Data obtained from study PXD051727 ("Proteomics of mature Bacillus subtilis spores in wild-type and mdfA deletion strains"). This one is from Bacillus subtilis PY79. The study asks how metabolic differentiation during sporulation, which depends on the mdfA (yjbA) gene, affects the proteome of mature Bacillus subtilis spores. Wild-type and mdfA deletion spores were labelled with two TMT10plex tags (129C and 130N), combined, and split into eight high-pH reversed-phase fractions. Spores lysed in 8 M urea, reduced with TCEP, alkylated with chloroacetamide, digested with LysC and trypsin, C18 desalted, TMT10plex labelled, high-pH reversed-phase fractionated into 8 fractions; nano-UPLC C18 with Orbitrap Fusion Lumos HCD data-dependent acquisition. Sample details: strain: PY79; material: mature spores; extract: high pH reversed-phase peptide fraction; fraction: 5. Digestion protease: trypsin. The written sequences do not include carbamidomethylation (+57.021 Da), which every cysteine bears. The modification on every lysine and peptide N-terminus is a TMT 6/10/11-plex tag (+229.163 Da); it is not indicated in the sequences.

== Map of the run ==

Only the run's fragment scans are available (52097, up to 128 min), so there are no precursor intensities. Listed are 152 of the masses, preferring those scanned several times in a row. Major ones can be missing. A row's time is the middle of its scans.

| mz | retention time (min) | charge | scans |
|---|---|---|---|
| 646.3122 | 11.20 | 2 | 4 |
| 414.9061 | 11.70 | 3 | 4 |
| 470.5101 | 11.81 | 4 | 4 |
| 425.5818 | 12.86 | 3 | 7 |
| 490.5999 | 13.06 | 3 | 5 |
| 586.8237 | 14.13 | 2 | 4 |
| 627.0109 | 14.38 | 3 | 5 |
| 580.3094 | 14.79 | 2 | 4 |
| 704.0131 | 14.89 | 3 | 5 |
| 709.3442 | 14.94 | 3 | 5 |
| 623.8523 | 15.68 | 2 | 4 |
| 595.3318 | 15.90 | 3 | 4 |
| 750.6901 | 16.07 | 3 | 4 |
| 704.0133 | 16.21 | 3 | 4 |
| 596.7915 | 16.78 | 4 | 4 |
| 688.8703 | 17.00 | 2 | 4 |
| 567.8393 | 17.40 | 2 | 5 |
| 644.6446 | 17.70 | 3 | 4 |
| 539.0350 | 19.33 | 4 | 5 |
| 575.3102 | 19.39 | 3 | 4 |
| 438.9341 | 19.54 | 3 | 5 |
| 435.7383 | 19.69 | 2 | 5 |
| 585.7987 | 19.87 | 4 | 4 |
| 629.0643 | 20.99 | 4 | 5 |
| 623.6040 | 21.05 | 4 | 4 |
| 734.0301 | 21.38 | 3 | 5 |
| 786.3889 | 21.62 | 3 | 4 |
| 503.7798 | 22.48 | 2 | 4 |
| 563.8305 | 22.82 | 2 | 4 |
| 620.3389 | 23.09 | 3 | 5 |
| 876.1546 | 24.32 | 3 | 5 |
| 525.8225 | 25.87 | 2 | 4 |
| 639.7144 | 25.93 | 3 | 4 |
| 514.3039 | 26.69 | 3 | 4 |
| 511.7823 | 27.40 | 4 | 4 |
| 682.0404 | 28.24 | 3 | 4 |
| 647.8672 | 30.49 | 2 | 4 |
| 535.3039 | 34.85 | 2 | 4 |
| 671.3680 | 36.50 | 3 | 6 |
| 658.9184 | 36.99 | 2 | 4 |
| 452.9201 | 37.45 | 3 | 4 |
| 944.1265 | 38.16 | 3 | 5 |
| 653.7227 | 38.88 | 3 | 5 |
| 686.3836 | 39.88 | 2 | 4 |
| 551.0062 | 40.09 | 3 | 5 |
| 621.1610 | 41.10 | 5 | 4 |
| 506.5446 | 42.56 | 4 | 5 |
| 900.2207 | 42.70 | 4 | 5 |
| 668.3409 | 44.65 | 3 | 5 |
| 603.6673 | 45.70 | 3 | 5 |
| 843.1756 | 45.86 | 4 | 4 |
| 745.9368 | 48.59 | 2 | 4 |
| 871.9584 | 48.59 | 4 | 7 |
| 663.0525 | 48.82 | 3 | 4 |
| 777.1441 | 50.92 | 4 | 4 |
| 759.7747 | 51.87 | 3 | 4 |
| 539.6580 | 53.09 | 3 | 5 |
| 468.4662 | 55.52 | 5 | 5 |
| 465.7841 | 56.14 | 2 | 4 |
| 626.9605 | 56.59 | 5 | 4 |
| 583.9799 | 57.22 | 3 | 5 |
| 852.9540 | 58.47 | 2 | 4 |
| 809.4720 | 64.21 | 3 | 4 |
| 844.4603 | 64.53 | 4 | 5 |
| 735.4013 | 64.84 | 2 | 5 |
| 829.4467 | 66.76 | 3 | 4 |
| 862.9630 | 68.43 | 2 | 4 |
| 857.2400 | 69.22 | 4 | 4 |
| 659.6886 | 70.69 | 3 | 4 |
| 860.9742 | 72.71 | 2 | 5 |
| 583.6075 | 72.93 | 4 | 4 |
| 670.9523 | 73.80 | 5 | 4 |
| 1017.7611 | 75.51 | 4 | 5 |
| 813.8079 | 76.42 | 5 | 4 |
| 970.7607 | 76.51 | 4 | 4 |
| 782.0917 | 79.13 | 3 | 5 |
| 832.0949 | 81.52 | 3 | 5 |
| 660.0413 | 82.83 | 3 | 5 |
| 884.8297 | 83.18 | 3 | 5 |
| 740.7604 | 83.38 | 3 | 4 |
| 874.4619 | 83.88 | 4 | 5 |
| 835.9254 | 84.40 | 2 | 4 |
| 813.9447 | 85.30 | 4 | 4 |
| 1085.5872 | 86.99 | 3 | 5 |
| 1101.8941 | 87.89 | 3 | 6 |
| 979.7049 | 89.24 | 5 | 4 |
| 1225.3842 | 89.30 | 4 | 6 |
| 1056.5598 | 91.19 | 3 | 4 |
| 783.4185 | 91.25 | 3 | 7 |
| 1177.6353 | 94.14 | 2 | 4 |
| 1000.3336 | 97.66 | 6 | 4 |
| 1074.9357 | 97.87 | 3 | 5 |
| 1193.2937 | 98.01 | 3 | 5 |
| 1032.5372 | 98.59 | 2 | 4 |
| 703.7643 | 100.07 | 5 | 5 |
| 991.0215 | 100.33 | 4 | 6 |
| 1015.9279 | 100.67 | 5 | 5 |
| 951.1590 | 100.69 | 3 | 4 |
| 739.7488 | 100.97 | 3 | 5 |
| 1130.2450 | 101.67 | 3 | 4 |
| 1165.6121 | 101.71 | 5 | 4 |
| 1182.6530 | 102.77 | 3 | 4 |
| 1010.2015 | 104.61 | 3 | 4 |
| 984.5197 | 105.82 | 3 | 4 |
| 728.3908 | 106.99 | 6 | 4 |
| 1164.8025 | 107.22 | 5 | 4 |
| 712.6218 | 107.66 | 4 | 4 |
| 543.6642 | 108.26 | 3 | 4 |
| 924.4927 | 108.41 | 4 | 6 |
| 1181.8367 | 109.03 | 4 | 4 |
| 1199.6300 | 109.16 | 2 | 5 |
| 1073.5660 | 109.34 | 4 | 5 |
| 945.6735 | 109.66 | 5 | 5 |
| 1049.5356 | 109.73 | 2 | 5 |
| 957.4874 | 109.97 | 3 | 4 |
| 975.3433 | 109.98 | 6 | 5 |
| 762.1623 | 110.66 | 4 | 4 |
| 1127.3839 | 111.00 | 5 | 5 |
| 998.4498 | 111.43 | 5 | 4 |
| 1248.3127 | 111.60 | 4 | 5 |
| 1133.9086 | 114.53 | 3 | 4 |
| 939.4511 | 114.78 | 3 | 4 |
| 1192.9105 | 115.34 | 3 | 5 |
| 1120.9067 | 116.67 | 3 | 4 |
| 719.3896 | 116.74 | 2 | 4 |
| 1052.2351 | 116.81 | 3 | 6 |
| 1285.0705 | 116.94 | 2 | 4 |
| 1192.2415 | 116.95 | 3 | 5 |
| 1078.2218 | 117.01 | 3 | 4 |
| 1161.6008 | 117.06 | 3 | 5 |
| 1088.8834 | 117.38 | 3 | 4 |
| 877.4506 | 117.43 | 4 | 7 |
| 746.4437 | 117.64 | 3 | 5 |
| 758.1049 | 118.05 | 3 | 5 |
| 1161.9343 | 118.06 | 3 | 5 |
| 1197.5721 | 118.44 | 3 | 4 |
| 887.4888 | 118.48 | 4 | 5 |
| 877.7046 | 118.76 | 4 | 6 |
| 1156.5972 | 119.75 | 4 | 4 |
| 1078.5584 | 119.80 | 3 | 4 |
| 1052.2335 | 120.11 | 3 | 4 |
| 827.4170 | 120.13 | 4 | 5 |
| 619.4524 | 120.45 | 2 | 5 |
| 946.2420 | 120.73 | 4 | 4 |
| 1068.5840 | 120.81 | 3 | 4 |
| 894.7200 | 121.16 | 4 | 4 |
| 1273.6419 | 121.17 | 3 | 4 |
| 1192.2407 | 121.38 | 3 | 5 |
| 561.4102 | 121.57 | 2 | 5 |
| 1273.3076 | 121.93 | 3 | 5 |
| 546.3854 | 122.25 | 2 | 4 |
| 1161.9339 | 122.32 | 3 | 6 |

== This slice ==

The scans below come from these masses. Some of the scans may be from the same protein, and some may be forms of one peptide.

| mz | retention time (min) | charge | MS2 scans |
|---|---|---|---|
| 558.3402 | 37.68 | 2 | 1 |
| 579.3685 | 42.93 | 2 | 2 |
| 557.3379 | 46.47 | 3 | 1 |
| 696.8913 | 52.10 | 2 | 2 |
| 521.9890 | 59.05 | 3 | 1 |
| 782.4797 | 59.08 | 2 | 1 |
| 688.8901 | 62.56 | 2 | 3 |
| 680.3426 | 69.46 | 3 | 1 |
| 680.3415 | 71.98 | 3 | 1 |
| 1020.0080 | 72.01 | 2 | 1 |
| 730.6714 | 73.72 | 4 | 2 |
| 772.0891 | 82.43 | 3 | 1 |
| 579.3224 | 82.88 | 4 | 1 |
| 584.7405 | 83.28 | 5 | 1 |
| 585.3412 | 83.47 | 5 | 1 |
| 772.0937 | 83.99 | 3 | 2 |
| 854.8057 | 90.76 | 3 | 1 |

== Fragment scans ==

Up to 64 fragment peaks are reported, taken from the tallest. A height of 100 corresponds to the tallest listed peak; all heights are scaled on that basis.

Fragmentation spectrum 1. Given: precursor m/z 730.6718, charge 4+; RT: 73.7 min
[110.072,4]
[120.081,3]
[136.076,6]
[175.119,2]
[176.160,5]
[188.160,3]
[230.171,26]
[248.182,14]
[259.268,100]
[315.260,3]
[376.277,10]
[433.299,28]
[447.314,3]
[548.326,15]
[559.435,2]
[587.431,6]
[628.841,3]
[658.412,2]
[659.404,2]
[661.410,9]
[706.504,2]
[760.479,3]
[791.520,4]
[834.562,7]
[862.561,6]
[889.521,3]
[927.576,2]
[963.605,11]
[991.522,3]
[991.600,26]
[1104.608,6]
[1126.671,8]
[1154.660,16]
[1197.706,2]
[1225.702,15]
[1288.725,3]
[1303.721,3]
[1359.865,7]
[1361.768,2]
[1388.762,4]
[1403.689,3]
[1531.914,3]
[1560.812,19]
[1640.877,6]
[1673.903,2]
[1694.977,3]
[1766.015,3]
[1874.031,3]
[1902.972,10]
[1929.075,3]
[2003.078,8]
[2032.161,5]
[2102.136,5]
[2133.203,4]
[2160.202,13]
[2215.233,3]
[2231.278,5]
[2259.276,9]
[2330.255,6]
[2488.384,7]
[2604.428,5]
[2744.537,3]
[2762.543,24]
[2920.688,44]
Identified fragments: y1 = 376.277 | y2 = 433.299 | y3 = 548.326 | y4 = 661.410 | y5 = 760.479 | y6 = 889.521 | y8 = 1359.865 | y10 = 1531.914 | y11 = 1694.977 | y12 = 1766.015 | y13 = 1929.075 | b1 = 587.431 | b3 = 791.520 | b4 = 862.561 | b5 = 991.600 | b6 = 1154.660 | b7 = 1225.702 | b8 = 1388.762 | b10 = 1560.812 | b11 = 1673.903 | b13 = 2160.202 | b14 = 2259.276 | a1 = 559.435 | a2 = 706.504 | a4 = 834.562 | a5 = 963.605 | a6 = 1126.671 | a7 = 1197.706 | a14 = 2231.278 | imm. F = 120.081 | imm. Y = 136.076 | tag ion = 230.171
Matches:
* KFGAEYAYGDIKEVIDGK, almost certain
Protein: Thioredoxin reductase (trxB, P80880)

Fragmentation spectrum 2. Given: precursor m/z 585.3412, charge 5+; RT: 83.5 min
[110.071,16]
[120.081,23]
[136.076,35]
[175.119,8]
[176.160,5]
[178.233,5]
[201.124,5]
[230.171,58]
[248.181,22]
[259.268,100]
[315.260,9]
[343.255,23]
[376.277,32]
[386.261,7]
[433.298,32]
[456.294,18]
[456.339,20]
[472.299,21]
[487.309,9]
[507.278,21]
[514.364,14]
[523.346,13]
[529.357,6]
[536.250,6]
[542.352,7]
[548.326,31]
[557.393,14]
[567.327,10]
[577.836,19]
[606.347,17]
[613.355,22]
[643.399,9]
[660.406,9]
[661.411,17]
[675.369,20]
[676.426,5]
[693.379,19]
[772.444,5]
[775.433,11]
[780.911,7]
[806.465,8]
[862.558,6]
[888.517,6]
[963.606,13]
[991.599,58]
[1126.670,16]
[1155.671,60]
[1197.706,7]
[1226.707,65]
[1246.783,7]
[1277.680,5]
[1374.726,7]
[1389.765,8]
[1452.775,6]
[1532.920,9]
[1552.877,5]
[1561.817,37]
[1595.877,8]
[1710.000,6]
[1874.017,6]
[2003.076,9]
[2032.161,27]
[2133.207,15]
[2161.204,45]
Identified fragments: y1 = 376.277 | y2 = 433.298 | y3 = 548.326 | y4 = 661.411 | y7 = 1246.783 | b4 = 862.558 | b5 = 991.599 | b6(2+) = 577.836 | b7(2+) = 613.355 | b10(2+) = 780.911 | y4-H2O = 643.399 | a5 = 963.606 | imm. F = 120.081 | imm. Y = 136.076 | tag ion = 230.171
Matches:
* KFGAEYAYGDIKEVIDGK with an M+3 precursor, almost certain
Protein: Thioredoxin reductase (trxB, P80880)

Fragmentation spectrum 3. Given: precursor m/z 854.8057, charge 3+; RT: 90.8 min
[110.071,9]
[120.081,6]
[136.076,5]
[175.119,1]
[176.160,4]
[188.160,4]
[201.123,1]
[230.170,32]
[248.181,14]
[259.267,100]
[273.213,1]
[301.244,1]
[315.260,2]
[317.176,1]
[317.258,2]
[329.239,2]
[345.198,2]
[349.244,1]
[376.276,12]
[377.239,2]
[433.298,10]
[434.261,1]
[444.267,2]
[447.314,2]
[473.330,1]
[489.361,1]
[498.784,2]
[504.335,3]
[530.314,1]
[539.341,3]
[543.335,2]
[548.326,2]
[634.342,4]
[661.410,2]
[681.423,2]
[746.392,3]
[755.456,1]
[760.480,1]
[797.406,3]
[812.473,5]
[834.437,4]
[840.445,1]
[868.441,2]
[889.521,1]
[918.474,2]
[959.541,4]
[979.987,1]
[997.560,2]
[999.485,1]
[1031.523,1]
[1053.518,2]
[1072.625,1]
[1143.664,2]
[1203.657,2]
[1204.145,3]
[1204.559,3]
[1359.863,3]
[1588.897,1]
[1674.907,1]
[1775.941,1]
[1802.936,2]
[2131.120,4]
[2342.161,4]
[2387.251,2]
Relative to scan 1, the neutral mass is about 357.26 Da lighter. Shared peaks include scan 1's y1, y2, y3, y4, y5, y6 and y8. Shifted by that mass: scan 1's b3 to 434.261 (b2 here), b5 to 634.342 (b4 here), b6 to 797.406 (b5 here), b7 to 868.441 (b6 here), b13 to 1802.936 (b12 here).
Identified fragments: y1 = 376.276 | y2 = 433.298 | y3 = 548.326 | y4 = 661.410 | y5 = 760.480 | y6 = 889.521 | y8 = 1359.863 | b1 = 377.239 | b2 = 434.261 | b4 = 634.342 | b5 = 797.406 | b6 = 868.441 | b12 = 1802.936 | y3-H2O = 530.314 | a1 = 349.244 | a6 = 840.445 | imm. F = 120.081 | imm. Y = 136.076 | tag ion = 230.170
Matches:
* FGAEYAYGDIKEVIDGK, almost certain
Protein: Thioredoxin reductase (trxB, P80880)

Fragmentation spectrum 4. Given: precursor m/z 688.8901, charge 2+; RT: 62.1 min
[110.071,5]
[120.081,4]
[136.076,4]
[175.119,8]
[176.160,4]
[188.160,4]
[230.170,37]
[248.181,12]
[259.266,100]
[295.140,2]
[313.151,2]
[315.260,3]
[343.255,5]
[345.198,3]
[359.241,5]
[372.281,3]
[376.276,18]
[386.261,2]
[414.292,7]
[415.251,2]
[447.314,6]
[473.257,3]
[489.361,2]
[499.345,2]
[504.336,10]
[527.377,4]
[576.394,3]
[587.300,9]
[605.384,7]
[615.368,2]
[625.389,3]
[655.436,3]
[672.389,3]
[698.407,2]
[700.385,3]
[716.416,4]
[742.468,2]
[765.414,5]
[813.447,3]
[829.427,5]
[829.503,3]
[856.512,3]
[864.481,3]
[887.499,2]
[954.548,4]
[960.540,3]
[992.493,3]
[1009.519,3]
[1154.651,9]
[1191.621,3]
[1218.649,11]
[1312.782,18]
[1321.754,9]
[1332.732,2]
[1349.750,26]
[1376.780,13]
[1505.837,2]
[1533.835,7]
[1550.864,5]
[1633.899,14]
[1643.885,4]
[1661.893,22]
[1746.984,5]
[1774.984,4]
Identified fragments: y1 = 175.119 | b2 = 415.251 | b4 = 615.368 | b5 = 716.416 | b6 = 829.503 | b7 = 960.540 | y8-NH3(2+) = 473.257 | b5-H2O = 698.407 | parent = 1376.780 | tag ion = 230.170
Matches:
* ANLSTLMIER, highly likely
Protein: Thioredoxin reductase (trxB, P80880)
Probable co-eluting peptide: DQNIEYKPSQIIVCTGAK [z=4] - y1 = 376.276 | y2 = 447.314 | y3 = 504.336 | b3 = 587.300 | y4 = 605.384 | b4 = 700.385 | y5 = 765.414 | b5 = 829.427 | y6 = 864.481 | b6 = 992.493 | b7 = 1349.750 | b9 = 1533.835 | b10 = 1661.893 | b11 = 1774.984

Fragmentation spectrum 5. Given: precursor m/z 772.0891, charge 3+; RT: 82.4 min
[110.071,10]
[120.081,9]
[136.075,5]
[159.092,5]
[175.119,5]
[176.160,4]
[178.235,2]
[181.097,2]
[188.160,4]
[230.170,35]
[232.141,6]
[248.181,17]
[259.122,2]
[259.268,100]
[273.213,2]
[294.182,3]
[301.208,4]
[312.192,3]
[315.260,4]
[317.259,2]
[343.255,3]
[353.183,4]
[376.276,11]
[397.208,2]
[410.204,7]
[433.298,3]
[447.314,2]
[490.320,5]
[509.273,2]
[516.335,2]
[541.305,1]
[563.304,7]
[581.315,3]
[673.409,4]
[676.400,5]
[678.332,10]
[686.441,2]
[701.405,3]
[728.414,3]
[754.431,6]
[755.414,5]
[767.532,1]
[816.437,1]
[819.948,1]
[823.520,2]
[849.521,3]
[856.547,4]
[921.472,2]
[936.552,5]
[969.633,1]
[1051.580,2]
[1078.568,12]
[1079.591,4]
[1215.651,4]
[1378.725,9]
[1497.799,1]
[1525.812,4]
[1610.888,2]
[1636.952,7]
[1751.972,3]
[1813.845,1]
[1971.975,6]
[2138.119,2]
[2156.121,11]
Identified fragments: y1 = 376.276 | y2 = 490.320 | y3 = 676.400 | y5 = 936.552 | y6 = 1051.580 | y9 = 1636.952 | y10 = 1751.972 | b1 = 301.208 | b3 = 563.304 | b4 = 678.332 | b8 = 1378.725 | b10(2+) = 819.948 | a1 = 273.213 | internal N(+0.98)EKV = 701.405 | imm. F = 120.081 | imm. W = 159.092 | tag ion = 230.170
Matches:
* AFDN(+0.98)EKVDFLWNK, highly likely
Protein: Thioredoxin reductase (trxB, P80880)

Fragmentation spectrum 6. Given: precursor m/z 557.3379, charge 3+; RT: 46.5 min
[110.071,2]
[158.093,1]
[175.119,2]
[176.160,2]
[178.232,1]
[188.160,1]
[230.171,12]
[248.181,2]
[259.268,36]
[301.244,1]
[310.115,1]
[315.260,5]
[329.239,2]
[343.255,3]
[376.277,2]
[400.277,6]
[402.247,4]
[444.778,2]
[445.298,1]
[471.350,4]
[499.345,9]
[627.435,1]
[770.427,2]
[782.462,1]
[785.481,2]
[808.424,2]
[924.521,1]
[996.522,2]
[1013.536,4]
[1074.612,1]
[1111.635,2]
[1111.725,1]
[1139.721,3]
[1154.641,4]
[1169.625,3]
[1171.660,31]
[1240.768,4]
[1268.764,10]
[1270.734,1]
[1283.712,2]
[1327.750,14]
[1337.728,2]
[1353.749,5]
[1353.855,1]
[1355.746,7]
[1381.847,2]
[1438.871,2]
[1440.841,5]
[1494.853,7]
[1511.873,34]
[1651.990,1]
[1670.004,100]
Identified fragments: y1 = 175.119 | y4 = 402.247 | y6(2+) = 444.778 | y8 = 1074.612 | y9 = 1171.660 | y10 = 1270.734 | y11 = 1327.750 | b1 = 343.255 | b2 = 400.277 | b3 = 499.345 | b6 = 782.462 | b7 = 1139.721 | b8 = 1268.764 | b9 = 1381.847 | b10 = 1438.871 | y1-NH3 = 158.093 | y9-NH3 = 1154.641 | a1 = 315.260 | a3 = 471.350 | a7 = 1111.725 | a8 = 1240.768 | a9 = 1353.855 | parent = 1670.004 | internal PGEKE = 770.427 | tag ion = 230.171
Matches:
* IGVPGEKELGGR, almost certain
Protein: Thioredoxin reductase (trxB, P80880)

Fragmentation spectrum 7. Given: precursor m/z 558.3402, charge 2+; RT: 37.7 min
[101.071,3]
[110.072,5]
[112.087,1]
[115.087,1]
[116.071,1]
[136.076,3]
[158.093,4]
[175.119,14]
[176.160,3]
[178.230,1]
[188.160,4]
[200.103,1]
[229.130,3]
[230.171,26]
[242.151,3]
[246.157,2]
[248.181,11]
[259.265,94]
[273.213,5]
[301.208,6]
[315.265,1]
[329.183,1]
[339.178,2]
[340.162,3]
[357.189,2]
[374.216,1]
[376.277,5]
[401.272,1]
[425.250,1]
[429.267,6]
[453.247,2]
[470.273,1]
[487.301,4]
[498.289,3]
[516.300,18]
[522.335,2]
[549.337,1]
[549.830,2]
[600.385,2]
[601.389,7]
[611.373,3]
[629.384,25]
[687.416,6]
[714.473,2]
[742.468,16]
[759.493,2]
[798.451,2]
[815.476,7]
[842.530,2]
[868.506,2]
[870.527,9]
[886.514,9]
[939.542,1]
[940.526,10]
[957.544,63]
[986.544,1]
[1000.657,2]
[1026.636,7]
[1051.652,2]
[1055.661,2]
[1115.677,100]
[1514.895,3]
Identified fragments: y1 = 175.119 | y2 = 246.157 | y3 = 374.216 | y4 = 487.301 | y5 = 600.385 | y6 = 687.416 | y7 = 815.476 | b1 = 301.208 | b2 = 429.267 | b3 = 516.300 | b4 = 629.384 | b5 = 742.468 | b6 = 870.527 | y1-NH3 = 158.093 | y2-NH3 = 229.130 | y3-NH3 = 357.189 | y4-NH3 = 470.273 | y7-NH3 = 798.451 | b3-H2O = 498.289 | b4-H2O = 611.373 | a1 = 273.213 | a2 = 401.272 | a4 = 601.389 | a5 = 714.473 | a6 = 842.530 | parent-H2O(2+) = 549.337 | parent-NH3(2+) = 549.830 | parent = 1115.677 | internal QSI = 329.183 | imm. Q = 101.071 | imm. R-NH3 = 112.087 | tag ion = 230.171
Matches:
* AQSILQAR, almost certain
Protein: Thioredoxin reductase (trxB, P80880)

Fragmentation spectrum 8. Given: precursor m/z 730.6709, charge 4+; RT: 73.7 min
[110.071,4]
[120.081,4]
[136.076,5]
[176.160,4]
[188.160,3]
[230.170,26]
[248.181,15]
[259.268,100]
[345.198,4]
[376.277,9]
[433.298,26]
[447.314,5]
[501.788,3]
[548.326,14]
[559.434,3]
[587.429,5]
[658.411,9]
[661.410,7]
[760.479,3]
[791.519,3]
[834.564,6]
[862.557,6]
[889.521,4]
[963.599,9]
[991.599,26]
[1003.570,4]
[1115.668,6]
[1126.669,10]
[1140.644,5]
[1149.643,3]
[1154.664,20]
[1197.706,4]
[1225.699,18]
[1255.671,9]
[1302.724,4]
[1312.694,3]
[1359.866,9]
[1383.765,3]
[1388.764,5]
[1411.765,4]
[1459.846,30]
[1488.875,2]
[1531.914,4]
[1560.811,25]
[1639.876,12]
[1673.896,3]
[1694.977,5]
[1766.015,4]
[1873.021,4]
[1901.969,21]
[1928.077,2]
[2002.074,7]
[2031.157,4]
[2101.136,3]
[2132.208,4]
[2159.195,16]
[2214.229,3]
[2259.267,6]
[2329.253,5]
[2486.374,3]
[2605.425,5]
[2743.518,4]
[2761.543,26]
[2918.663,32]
The same precursor as scan 1 and at about the same time. Recurring here: that scan's y3, y4, y5, y6, y8, y10, y11 and y12.
Identified fragments: y1 = 376.277 | y2 = 433.298 | y3 = 548.326 | y4 = 661.410 | y5 = 760.479 | y6 = 889.521 | y8 = 1359.866 | y10 = 1531.914 | y11 = 1694.977 | y12 = 1766.015 | b1 = 587.429 | b3 = 791.519 | b4 = 862.557 | b5 = 991.599 | b6 = 1154.664 | b7 = 1225.699 | b8 = 1388.764 | b10 = 1560.811 | b11 = 1673.896 | b12 = 2031.157 | b14 = 2259.267 | a1 = 559.434 | a4 = 834.564 | a5 = 963.599 | a6 = 1126.669 | a7 = 1197.706 | imm. F = 120.081 | imm. Y = 136.076 | tag ion = 230.170
Matches:
* KFGAEYAYGDIKEVIDGK, almost certain
Protein: Thioredoxin reductase (trxB, P80880)

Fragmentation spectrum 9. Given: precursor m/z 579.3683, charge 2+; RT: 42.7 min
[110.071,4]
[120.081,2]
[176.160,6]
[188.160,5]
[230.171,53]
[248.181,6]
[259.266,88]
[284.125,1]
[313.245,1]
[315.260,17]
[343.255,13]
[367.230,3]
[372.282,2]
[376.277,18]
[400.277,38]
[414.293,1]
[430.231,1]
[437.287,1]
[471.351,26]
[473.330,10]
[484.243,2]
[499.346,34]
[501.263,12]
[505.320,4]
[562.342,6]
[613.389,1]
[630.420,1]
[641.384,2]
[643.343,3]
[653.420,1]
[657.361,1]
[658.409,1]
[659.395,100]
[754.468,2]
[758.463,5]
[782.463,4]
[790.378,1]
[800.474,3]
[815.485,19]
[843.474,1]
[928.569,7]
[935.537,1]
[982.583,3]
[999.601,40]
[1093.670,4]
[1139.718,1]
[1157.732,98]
Compared with scan 6, the neutral mass is about 512.27 Da lighter. The peaks in common include scan 6's b1, b2, b3 and b6. Shifted by that mass: that scan's y8 to 562.342 (y3 here), y9 to 659.395 (y4 here), y10 to 758.463 (y5 here), y11 to 815.485 (y6 here).
Identified fragments: y1 = 376.277 | y2 = 505.320 | y3 = 562.342 | y4 = 659.395 | y5 = 758.463 | y6 = 815.485 | b1 = 343.255 | b2 = 400.277 | b3 = 499.346 | b5 = 653.420 | b6 = 782.463 | y4-H2O = 641.384 | a1 = 315.260 | a2 = 372.282 | a3 = 471.351 | a6 = 754.468 | parent = 1157.732 | internal PGE = 284.125 | tag ion = 230.171
Matches:
* IGVPGEK, almost certain
Protein: Thioredoxin reductase (trxB, P80880)

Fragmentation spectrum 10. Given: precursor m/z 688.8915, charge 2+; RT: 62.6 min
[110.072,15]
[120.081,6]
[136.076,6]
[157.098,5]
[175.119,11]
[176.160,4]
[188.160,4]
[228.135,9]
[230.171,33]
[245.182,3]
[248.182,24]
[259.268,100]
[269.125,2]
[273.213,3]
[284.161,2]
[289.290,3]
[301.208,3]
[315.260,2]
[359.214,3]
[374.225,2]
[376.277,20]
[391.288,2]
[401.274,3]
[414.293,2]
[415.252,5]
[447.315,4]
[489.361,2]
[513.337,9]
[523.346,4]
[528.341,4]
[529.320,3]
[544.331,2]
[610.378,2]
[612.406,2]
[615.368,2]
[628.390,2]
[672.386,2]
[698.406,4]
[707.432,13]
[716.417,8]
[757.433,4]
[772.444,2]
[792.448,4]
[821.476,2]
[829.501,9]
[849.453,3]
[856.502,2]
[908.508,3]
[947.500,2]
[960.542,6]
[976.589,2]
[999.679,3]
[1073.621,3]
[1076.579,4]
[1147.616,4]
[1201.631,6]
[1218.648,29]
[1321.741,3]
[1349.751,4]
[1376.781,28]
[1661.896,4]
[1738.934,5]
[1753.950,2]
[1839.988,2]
The same precursor as scan 4 and at about the same time. The peaks in common include that scan's b2, b4, b5, b6, b7 and y1.
Identified fragments: y1 = 175.119 | y7 = 849.453 | y9 = 1076.579 | b1 = 301.208 | b2 = 415.252 | b3 = 528.341 | b4 = 615.368 | b5 = 716.417 | b6 = 829.501 | b7 = 960.542 | b8 = 1073.621 | b5-H2O = 698.406 | a1 = 273.213 | parent = 1376.781 | tag ion = 230.171
Matches:
* ANLSTLMIER, highly likely
Protein: Thioredoxin reductase (trxB, P80880)

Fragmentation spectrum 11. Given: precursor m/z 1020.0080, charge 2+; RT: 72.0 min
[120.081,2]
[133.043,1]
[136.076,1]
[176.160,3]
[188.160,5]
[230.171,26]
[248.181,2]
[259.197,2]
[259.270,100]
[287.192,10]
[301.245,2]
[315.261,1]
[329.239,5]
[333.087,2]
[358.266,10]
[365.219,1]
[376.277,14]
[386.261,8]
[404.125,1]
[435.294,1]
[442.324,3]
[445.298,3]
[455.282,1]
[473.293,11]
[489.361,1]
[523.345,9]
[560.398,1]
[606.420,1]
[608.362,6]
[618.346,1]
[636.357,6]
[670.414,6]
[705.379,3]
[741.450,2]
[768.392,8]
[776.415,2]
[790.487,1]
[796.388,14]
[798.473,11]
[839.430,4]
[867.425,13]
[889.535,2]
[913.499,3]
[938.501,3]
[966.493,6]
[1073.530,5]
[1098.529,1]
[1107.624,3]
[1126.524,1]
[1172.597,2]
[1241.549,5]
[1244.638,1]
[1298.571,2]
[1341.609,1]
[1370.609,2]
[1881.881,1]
Identified fragments: y1 = 376.277 | y2 = 523.345 | y3 = 670.414 | y4 = 741.450 | y5 = 798.473 | y6 = 913.499 | y7 = 1073.530 | y8 = 1172.597 | b1 = 287.192 | b2 = 386.261 | b3 = 473.293 | b4 = 636.357 | b5 = 796.388 | b6 = 867.425 | b7 = 966.493 | b8 = 1126.524 | b9 = 1241.549 | b10 = 1298.571 | b3-H2O = 455.282 | b4-H2O = 618.346 | a1 = 259.197 | a2 = 358.266 | a3 = 445.298 | a4 = 608.362 | a5 = 768.392 | a6 = 839.430 | a7 = 938.501 | a8 = 1098.529 | internal CDG = 333.087 | internal CDGA = 404.125 | imm. F = 120.081 | imm. C(cam) = 133.043 | imm. Y = 136.076 | tag ion = 230.171
Matches:
* GVSYCAVCDGAFFK, almost certain
Protein: Thioredoxin reductase (trxB, P80880)

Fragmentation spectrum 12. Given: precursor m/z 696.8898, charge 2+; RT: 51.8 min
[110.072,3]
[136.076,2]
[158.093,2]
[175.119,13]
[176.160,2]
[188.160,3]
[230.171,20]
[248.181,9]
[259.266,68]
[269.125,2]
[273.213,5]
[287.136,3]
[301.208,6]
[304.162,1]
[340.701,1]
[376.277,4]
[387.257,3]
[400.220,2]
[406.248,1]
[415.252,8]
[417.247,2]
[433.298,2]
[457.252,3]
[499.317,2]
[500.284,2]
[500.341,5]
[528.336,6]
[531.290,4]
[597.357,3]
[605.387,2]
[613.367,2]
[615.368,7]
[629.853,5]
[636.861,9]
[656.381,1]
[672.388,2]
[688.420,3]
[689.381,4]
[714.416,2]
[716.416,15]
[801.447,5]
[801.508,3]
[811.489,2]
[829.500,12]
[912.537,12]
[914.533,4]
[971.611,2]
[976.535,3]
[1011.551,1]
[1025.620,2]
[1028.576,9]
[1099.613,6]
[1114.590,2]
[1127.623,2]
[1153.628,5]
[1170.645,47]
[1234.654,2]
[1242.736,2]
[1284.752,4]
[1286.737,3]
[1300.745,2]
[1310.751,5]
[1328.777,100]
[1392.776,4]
Against scan 10, this peptide measures about 16.00 Da heavier. Shared peaks include that scan's b1, b2, b3, b4, b5, b6 and y1. Moved by the same mass: that scan's b7 to 976.535.
Identified fragments: y1 = 175.119 | y2 = 304.162 | y3 = 417.247 | b1 = 301.208 | b2 = 415.252 | b3 = 528.336 | b4 = 615.368 | b5 = 716.416 | b6 = 829.500 | b7 = 976.535 | y1-NH3 = 158.093 | y2-NH3 = 287.136 | y3-NH3 = 400.220 | y4-CH4SO = 500.284 | y5-CH4SO = 613.367 | y6-CH4SO = 714.416 | y7-CH4SO = 801.447 | y8-CH4SO = 914.533 | y9-CH4SO = 1028.576 | b4-H2O = 597.357 | b6-H2O = 811.489 | b7-CH4SO = 912.537 | b8-CH4SO = 1025.620 | a1 = 273.213 | a2 = 387.257 | a3 = 500.341 | a5 = 688.420 | a6 = 801.508 | parent = 1392.776 | tag ion = 230.171
Matches:
* ANLSTLM(+15.99)IER, almost certain
Protein: Thioredoxin reductase (trxB, P80880)

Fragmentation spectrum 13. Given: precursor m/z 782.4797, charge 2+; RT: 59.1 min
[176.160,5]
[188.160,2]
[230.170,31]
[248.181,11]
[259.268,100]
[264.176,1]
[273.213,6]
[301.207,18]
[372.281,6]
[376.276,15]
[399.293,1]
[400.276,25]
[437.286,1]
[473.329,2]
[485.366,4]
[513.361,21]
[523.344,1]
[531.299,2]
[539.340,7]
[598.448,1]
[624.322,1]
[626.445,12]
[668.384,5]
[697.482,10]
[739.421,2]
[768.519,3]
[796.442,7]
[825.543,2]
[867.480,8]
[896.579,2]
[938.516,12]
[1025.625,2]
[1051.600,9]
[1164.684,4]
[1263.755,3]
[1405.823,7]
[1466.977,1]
Identified fragments: y1 = 376.276 | y2 = 539.340 | y3 = 668.384 | y4 = 739.421 | y5 = 796.442 | y6 = 867.480 | y7 = 938.516 | y8 = 1051.600 | y9 = 1164.684 | y10 = 1263.755 | b1 = 301.207 | b2 = 400.276 | b3 = 513.361 | b4 = 626.445 | b5 = 697.482 | b6 = 768.519 | b7 = 825.543 | b8 = 896.579 | b9 = 1025.625 | a1 = 273.213 | a2 = 372.281 | a3 = 485.366 | a4 = 598.448 | tag ion = 230.170
Matches:
* AVIIAAGAEYK, almost certain
Protein: Thioredoxin reductase (trxB, P80880)

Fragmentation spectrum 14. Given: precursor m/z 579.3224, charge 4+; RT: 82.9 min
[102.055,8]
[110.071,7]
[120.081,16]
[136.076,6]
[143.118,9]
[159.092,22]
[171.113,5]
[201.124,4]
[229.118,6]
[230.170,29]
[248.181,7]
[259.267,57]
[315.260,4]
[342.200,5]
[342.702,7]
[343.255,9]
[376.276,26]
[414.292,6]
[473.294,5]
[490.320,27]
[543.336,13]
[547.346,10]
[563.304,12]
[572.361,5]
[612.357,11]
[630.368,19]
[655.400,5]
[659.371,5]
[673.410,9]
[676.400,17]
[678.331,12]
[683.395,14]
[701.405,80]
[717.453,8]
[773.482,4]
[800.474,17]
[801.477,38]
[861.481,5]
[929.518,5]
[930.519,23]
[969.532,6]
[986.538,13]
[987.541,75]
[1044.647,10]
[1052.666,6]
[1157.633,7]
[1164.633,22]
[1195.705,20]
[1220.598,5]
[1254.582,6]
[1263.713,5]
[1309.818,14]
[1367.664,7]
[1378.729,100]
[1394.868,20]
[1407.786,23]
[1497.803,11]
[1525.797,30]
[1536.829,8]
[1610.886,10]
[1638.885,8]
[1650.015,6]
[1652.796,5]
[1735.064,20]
Same neutral mass as scan 5, in a different charge state and at about the same time. Shared peaks include scan 5's b3, b4, b8, y1, y2 and y3.
Identified fragments: y1 = 376.276 | y2 = 490.320 | y3 = 676.400 | b3 = 563.304 | b4 = 678.331 | b6 = 1164.633 | b7 = 1263.713 | b8 = 1378.729 | b9 = 1525.797 | b10 = 1638.885 | y2-NH3 = 473.294 | y3-NH3 = 659.371 | a9 = 1497.803 | a10 = 1610.886 | parent(2+) = 1157.633 | internal KVD = 572.361 | internal N(+0.98)EKV = 701.405 | imm. E = 102.055 | imm. F = 120.081 | imm. W = 159.092 | tag ion = 230.170
Matches:
* AFDN(+0.98)EKVDFLWNK, almost certain
Protein: Thioredoxin reductase (trxB, P80880)

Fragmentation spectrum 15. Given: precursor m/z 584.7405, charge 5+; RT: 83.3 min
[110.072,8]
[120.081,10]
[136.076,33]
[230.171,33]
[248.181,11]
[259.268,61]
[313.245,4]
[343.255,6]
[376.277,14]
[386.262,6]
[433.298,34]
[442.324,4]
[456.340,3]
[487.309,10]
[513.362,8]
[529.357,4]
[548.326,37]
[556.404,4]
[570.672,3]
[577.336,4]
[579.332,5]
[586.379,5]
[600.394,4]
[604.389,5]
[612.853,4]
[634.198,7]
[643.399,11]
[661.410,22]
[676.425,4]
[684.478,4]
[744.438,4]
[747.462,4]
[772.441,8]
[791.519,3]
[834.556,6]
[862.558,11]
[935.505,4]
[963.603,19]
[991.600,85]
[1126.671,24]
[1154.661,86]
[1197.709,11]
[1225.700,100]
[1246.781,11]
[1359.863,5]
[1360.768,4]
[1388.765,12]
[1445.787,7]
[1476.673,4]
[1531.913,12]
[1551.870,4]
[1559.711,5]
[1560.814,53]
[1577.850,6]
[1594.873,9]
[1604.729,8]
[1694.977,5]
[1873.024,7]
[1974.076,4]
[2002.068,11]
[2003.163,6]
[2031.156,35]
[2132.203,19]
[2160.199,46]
Same neutral mass as scan 1, at another charge, but 10 min later. Recurring here: scan 1's b13, y1, y2, y3, y4, y8, y10 and y11.
Identified fragments: y1 = 376.277 | y2 = 433.298 | y3 = 548.326 | y4 = 661.410 | y7 = 1246.781 | y8 = 1359.863 | y10 = 1531.913 | y11 = 1694.977 | b3 = 791.519 | b4 = 862.558 | b5 = 991.600 | b6 = 1154.661 | b7 = 1225.700 | b8 = 1388.765 | b9 = 1445.787 | b10 = 1560.814 | b12 = 2031.156 | b13 = 2160.199 | y4-H2O = 643.399 | a5 = 963.603 | a6 = 1126.671 | a7 = 1197.709 | a8 = 1360.768 | a12 = 2003.163 | a13 = 2132.203 | internal KE = 487.309 | internal DIK = 586.379 | internal IKE = 600.394 | imm. F = 120.081 | imm. Y = 136.076 | tag ion = 230.171
Matches:
* KFGAEYAYGDIKEVIDGK, almost certain
Protein: Thioredoxin reductase (trxB, P80880)

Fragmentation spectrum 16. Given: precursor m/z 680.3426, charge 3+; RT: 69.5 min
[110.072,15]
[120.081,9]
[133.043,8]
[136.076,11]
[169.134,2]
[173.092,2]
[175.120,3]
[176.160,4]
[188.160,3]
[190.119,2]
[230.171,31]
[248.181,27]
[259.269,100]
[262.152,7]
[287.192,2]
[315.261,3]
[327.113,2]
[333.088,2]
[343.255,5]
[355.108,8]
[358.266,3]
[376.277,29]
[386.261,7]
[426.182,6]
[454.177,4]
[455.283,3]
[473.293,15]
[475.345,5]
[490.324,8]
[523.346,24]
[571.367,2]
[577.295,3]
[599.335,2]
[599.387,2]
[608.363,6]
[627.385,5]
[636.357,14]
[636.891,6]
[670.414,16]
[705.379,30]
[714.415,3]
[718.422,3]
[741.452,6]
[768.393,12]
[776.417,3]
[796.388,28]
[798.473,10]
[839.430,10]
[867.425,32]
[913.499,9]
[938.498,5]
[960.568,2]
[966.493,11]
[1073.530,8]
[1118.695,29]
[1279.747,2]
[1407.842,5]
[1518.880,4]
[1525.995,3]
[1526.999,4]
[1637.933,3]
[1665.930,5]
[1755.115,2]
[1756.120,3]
Same neutral mass as scan 11, in a different charge state, but 3 min earlier. Recurring here: scan 11's b7, y1, y2, y3, y4, y5, y6 and y7.
Identified fragments: y1 = 376.277 | y2 = 523.346 | y3 = 670.414 | y4 = 741.452 | y5 = 798.473 | y6 = 913.499 | y7 = 1073.530 | b1 = 287.192 | b2 = 386.261 | b3 = 473.293 | b4 = 636.357 | b5 = 796.388 | b6 = 867.425 | b7 = 966.493 | b3-H2O = 455.283 | a2 = 358.266 | a4 = 608.363 | a5 = 768.393 | a6 = 839.430 | a7 = 938.498 | internal CDG = 333.088 | imm. F = 120.081 | imm. C(cam) = 133.043 | imm. Y = 136.076 | tag ion = 230.171
Matches:
* GVSYCAVCDGAFFK, almost certain
Protein: Thioredoxin reductase (trxB, P80880)

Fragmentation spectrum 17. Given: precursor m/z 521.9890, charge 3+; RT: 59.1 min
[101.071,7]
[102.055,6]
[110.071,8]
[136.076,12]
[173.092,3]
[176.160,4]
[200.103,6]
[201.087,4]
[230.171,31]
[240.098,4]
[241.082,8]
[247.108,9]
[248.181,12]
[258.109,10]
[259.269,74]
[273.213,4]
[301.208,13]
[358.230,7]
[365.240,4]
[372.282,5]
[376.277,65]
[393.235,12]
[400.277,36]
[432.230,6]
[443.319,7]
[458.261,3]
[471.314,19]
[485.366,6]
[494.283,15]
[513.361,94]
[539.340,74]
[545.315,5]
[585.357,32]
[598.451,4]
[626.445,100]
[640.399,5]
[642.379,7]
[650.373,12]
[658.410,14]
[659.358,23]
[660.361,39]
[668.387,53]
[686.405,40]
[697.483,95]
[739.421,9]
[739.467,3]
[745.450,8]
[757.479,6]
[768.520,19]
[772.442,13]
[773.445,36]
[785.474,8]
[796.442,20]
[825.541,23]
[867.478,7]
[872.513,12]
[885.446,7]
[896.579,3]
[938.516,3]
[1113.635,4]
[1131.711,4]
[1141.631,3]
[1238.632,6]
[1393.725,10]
The same neutral mass as scan 13, at another charge and at about the same time. The peaks in common include that scan's b8, y1, y2, y3, y4, y5, y6 and y7.
Identified fragments: y1 = 376.277 | y2 = 539.340 | y3 = 668.387 | y4 = 739.421 | y5 = 796.442 | y6 = 867.478 | y7 = 938.516 | b1 = 301.208 | b2 = 400.277 | b3 = 513.361 | b4 = 626.445 | b5 = 697.483 | b6 = 768.520 | b7 = 825.541 | b8 = 896.579 | y3-H2O = 650.373 | a1 = 273.213 | a2 = 372.282 | a3 = 485.366 | a4 = 598.451 | internal AE-CO = 173.092 | internal AAG = 200.103 | internal AE = 201.087 | internal GAE-H2O = 240.098 | internal GAE = 258.109 | imm. E = 102.055 | imm. Y = 136.076 | tag ion = 230.171
Matches:
* AVIIAAGAEYK, almost certain
Protein: Thioredoxin reductase (trxB, P80880)

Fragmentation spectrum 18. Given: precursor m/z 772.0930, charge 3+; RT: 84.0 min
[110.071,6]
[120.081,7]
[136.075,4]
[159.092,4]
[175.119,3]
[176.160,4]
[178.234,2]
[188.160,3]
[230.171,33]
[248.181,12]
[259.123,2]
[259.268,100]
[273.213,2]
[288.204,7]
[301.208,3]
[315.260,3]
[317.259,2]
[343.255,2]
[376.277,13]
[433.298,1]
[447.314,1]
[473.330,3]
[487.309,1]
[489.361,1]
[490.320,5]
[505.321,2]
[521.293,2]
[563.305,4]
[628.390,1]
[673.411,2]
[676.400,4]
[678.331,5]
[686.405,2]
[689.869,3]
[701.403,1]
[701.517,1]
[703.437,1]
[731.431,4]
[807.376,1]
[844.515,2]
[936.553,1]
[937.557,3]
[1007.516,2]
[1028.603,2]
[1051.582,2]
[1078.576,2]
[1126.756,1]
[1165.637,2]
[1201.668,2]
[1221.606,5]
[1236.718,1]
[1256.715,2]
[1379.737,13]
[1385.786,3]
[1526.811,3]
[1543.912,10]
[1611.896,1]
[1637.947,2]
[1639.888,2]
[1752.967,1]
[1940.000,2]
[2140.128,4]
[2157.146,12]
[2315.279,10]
Same neutral mass as scan 14, in a different charge state. Recurring here: that scan's b3, b4, y1, y2 and y3.
Identified fragments: y1 = 376.277 | y2 = 490.320 | y3 = 676.400 | y5 = 936.553 | y6 = 1051.582 | b1 = 301.208 | b3 = 563.305 | b4 = 678.331 | b5 = 807.376 | b8(2+) = 689.869 | a1 = 273.213 | imm. F = 120.081 | imm. W = 159.092 | tag ion = 230.171
Matches:
* AFDN(+0.98)EKVDFLWNK, almost certain
Protein: Thioredoxin reductase (trxB, P80880)

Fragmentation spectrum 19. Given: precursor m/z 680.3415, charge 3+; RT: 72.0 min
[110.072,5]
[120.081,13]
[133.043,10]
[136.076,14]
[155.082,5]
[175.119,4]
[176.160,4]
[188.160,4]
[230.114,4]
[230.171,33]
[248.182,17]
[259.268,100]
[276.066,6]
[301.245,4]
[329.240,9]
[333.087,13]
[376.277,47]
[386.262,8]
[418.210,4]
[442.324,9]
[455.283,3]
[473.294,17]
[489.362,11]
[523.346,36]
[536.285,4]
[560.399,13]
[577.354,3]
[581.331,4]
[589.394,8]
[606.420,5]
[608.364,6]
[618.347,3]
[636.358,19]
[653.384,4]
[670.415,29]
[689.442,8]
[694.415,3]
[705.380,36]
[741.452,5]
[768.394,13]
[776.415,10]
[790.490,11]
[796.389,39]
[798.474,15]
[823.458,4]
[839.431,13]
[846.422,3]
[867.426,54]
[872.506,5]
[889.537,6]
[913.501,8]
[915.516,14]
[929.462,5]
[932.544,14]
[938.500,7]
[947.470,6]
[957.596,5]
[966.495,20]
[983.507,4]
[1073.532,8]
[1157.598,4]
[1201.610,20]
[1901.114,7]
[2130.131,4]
Same neutral mass as scan 11, at another charge and at about the same time. The peaks in common include scan 11's b7, y1, y2, y3, y4, y5, y6 and y7.
Identified fragments: y1 = 376.277 | y2 = 523.346 | y3 = 670.415 | y4 = 741.452 | y5 = 798.474 | y6 = 913.501 | y7 = 1073.532 | b2 = 386.262 | b3 = 473.294 | b4 = 636.358 | b5 = 796.389 | b6 = 867.426 | b7 = 966.495 | y3-NH3 = 653.384 | b3-H2O = 455.283 | b4-H2O = 618.347 | a4 = 608.364 | a5 = 768.394 | a6 = 839.431 | a7 = 938.500 | internal CD = 276.066 | internal CDG = 333.087 | imm. F = 120.081 | imm. C(cam) = 133.043 | imm. Y = 136.076 | tag ion = 230.171
Matches:
* GVSYCAVCDGAFFK, almost certain
Protein: Thioredoxin reductase (trxB, P80880)
Probable co-eluting peptide: FGFIETPYR [z=2] - y1 = 175.119 | y4 = 536.285 | b3 = 581.331 | b4 = 694.415 | b5 = 823.458

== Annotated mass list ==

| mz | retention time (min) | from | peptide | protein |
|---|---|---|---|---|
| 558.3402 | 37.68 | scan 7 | AQSILQAR | trxB |
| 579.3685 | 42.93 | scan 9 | IGVPGEK | trxB |
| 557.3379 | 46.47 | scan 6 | IGVPGEKELGGR | trxB |
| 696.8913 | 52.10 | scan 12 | ANLSTLM(+15.99)IER | trxB |
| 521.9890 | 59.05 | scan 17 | AVIIAAGAEYK | trxB |
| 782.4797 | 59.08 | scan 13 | AVIIAAGAEYK | trxB |
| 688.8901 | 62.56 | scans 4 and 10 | ANLSTLMIER | trxB |
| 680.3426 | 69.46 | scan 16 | GVSYCAVCDGAFFK | trxB |
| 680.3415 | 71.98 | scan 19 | GVSYCAVCDGAFFK | trxB |
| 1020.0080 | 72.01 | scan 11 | GVSYCAVCDGAFFK | trxB |
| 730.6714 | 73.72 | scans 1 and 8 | KFGAEYAYGDIKEVIDGK | trxB |
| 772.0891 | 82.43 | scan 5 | AFDN(+0.98)EKVDFLWNK | trxB |
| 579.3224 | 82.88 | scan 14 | AFDN(+0.98)EKVDFLWNK | trxB |
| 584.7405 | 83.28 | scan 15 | KFGAEYAYGDIKEVIDGK | trxB |
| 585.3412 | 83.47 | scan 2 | KFGAEYAYGDIKEVIDGK with an M+3 precursor | trxB |
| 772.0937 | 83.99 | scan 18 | AFDN(+0.98)EKVDFLWNK | trxB |
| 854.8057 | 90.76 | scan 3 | FGAEYAYGDIKEVIDGK | trxB |

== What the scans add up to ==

- Scans 1, 2, 3, 4, 5, 6, 7, 8, 9, 10, 11, 12, 13, 14, 15, 16, 17, 18 and 19: 9 peptides of Thioredoxin reductase (trxB, P80880). These scans cover residues 28-37, 74-91, 107-117, 119-144 and 182-202 of its 316 residues.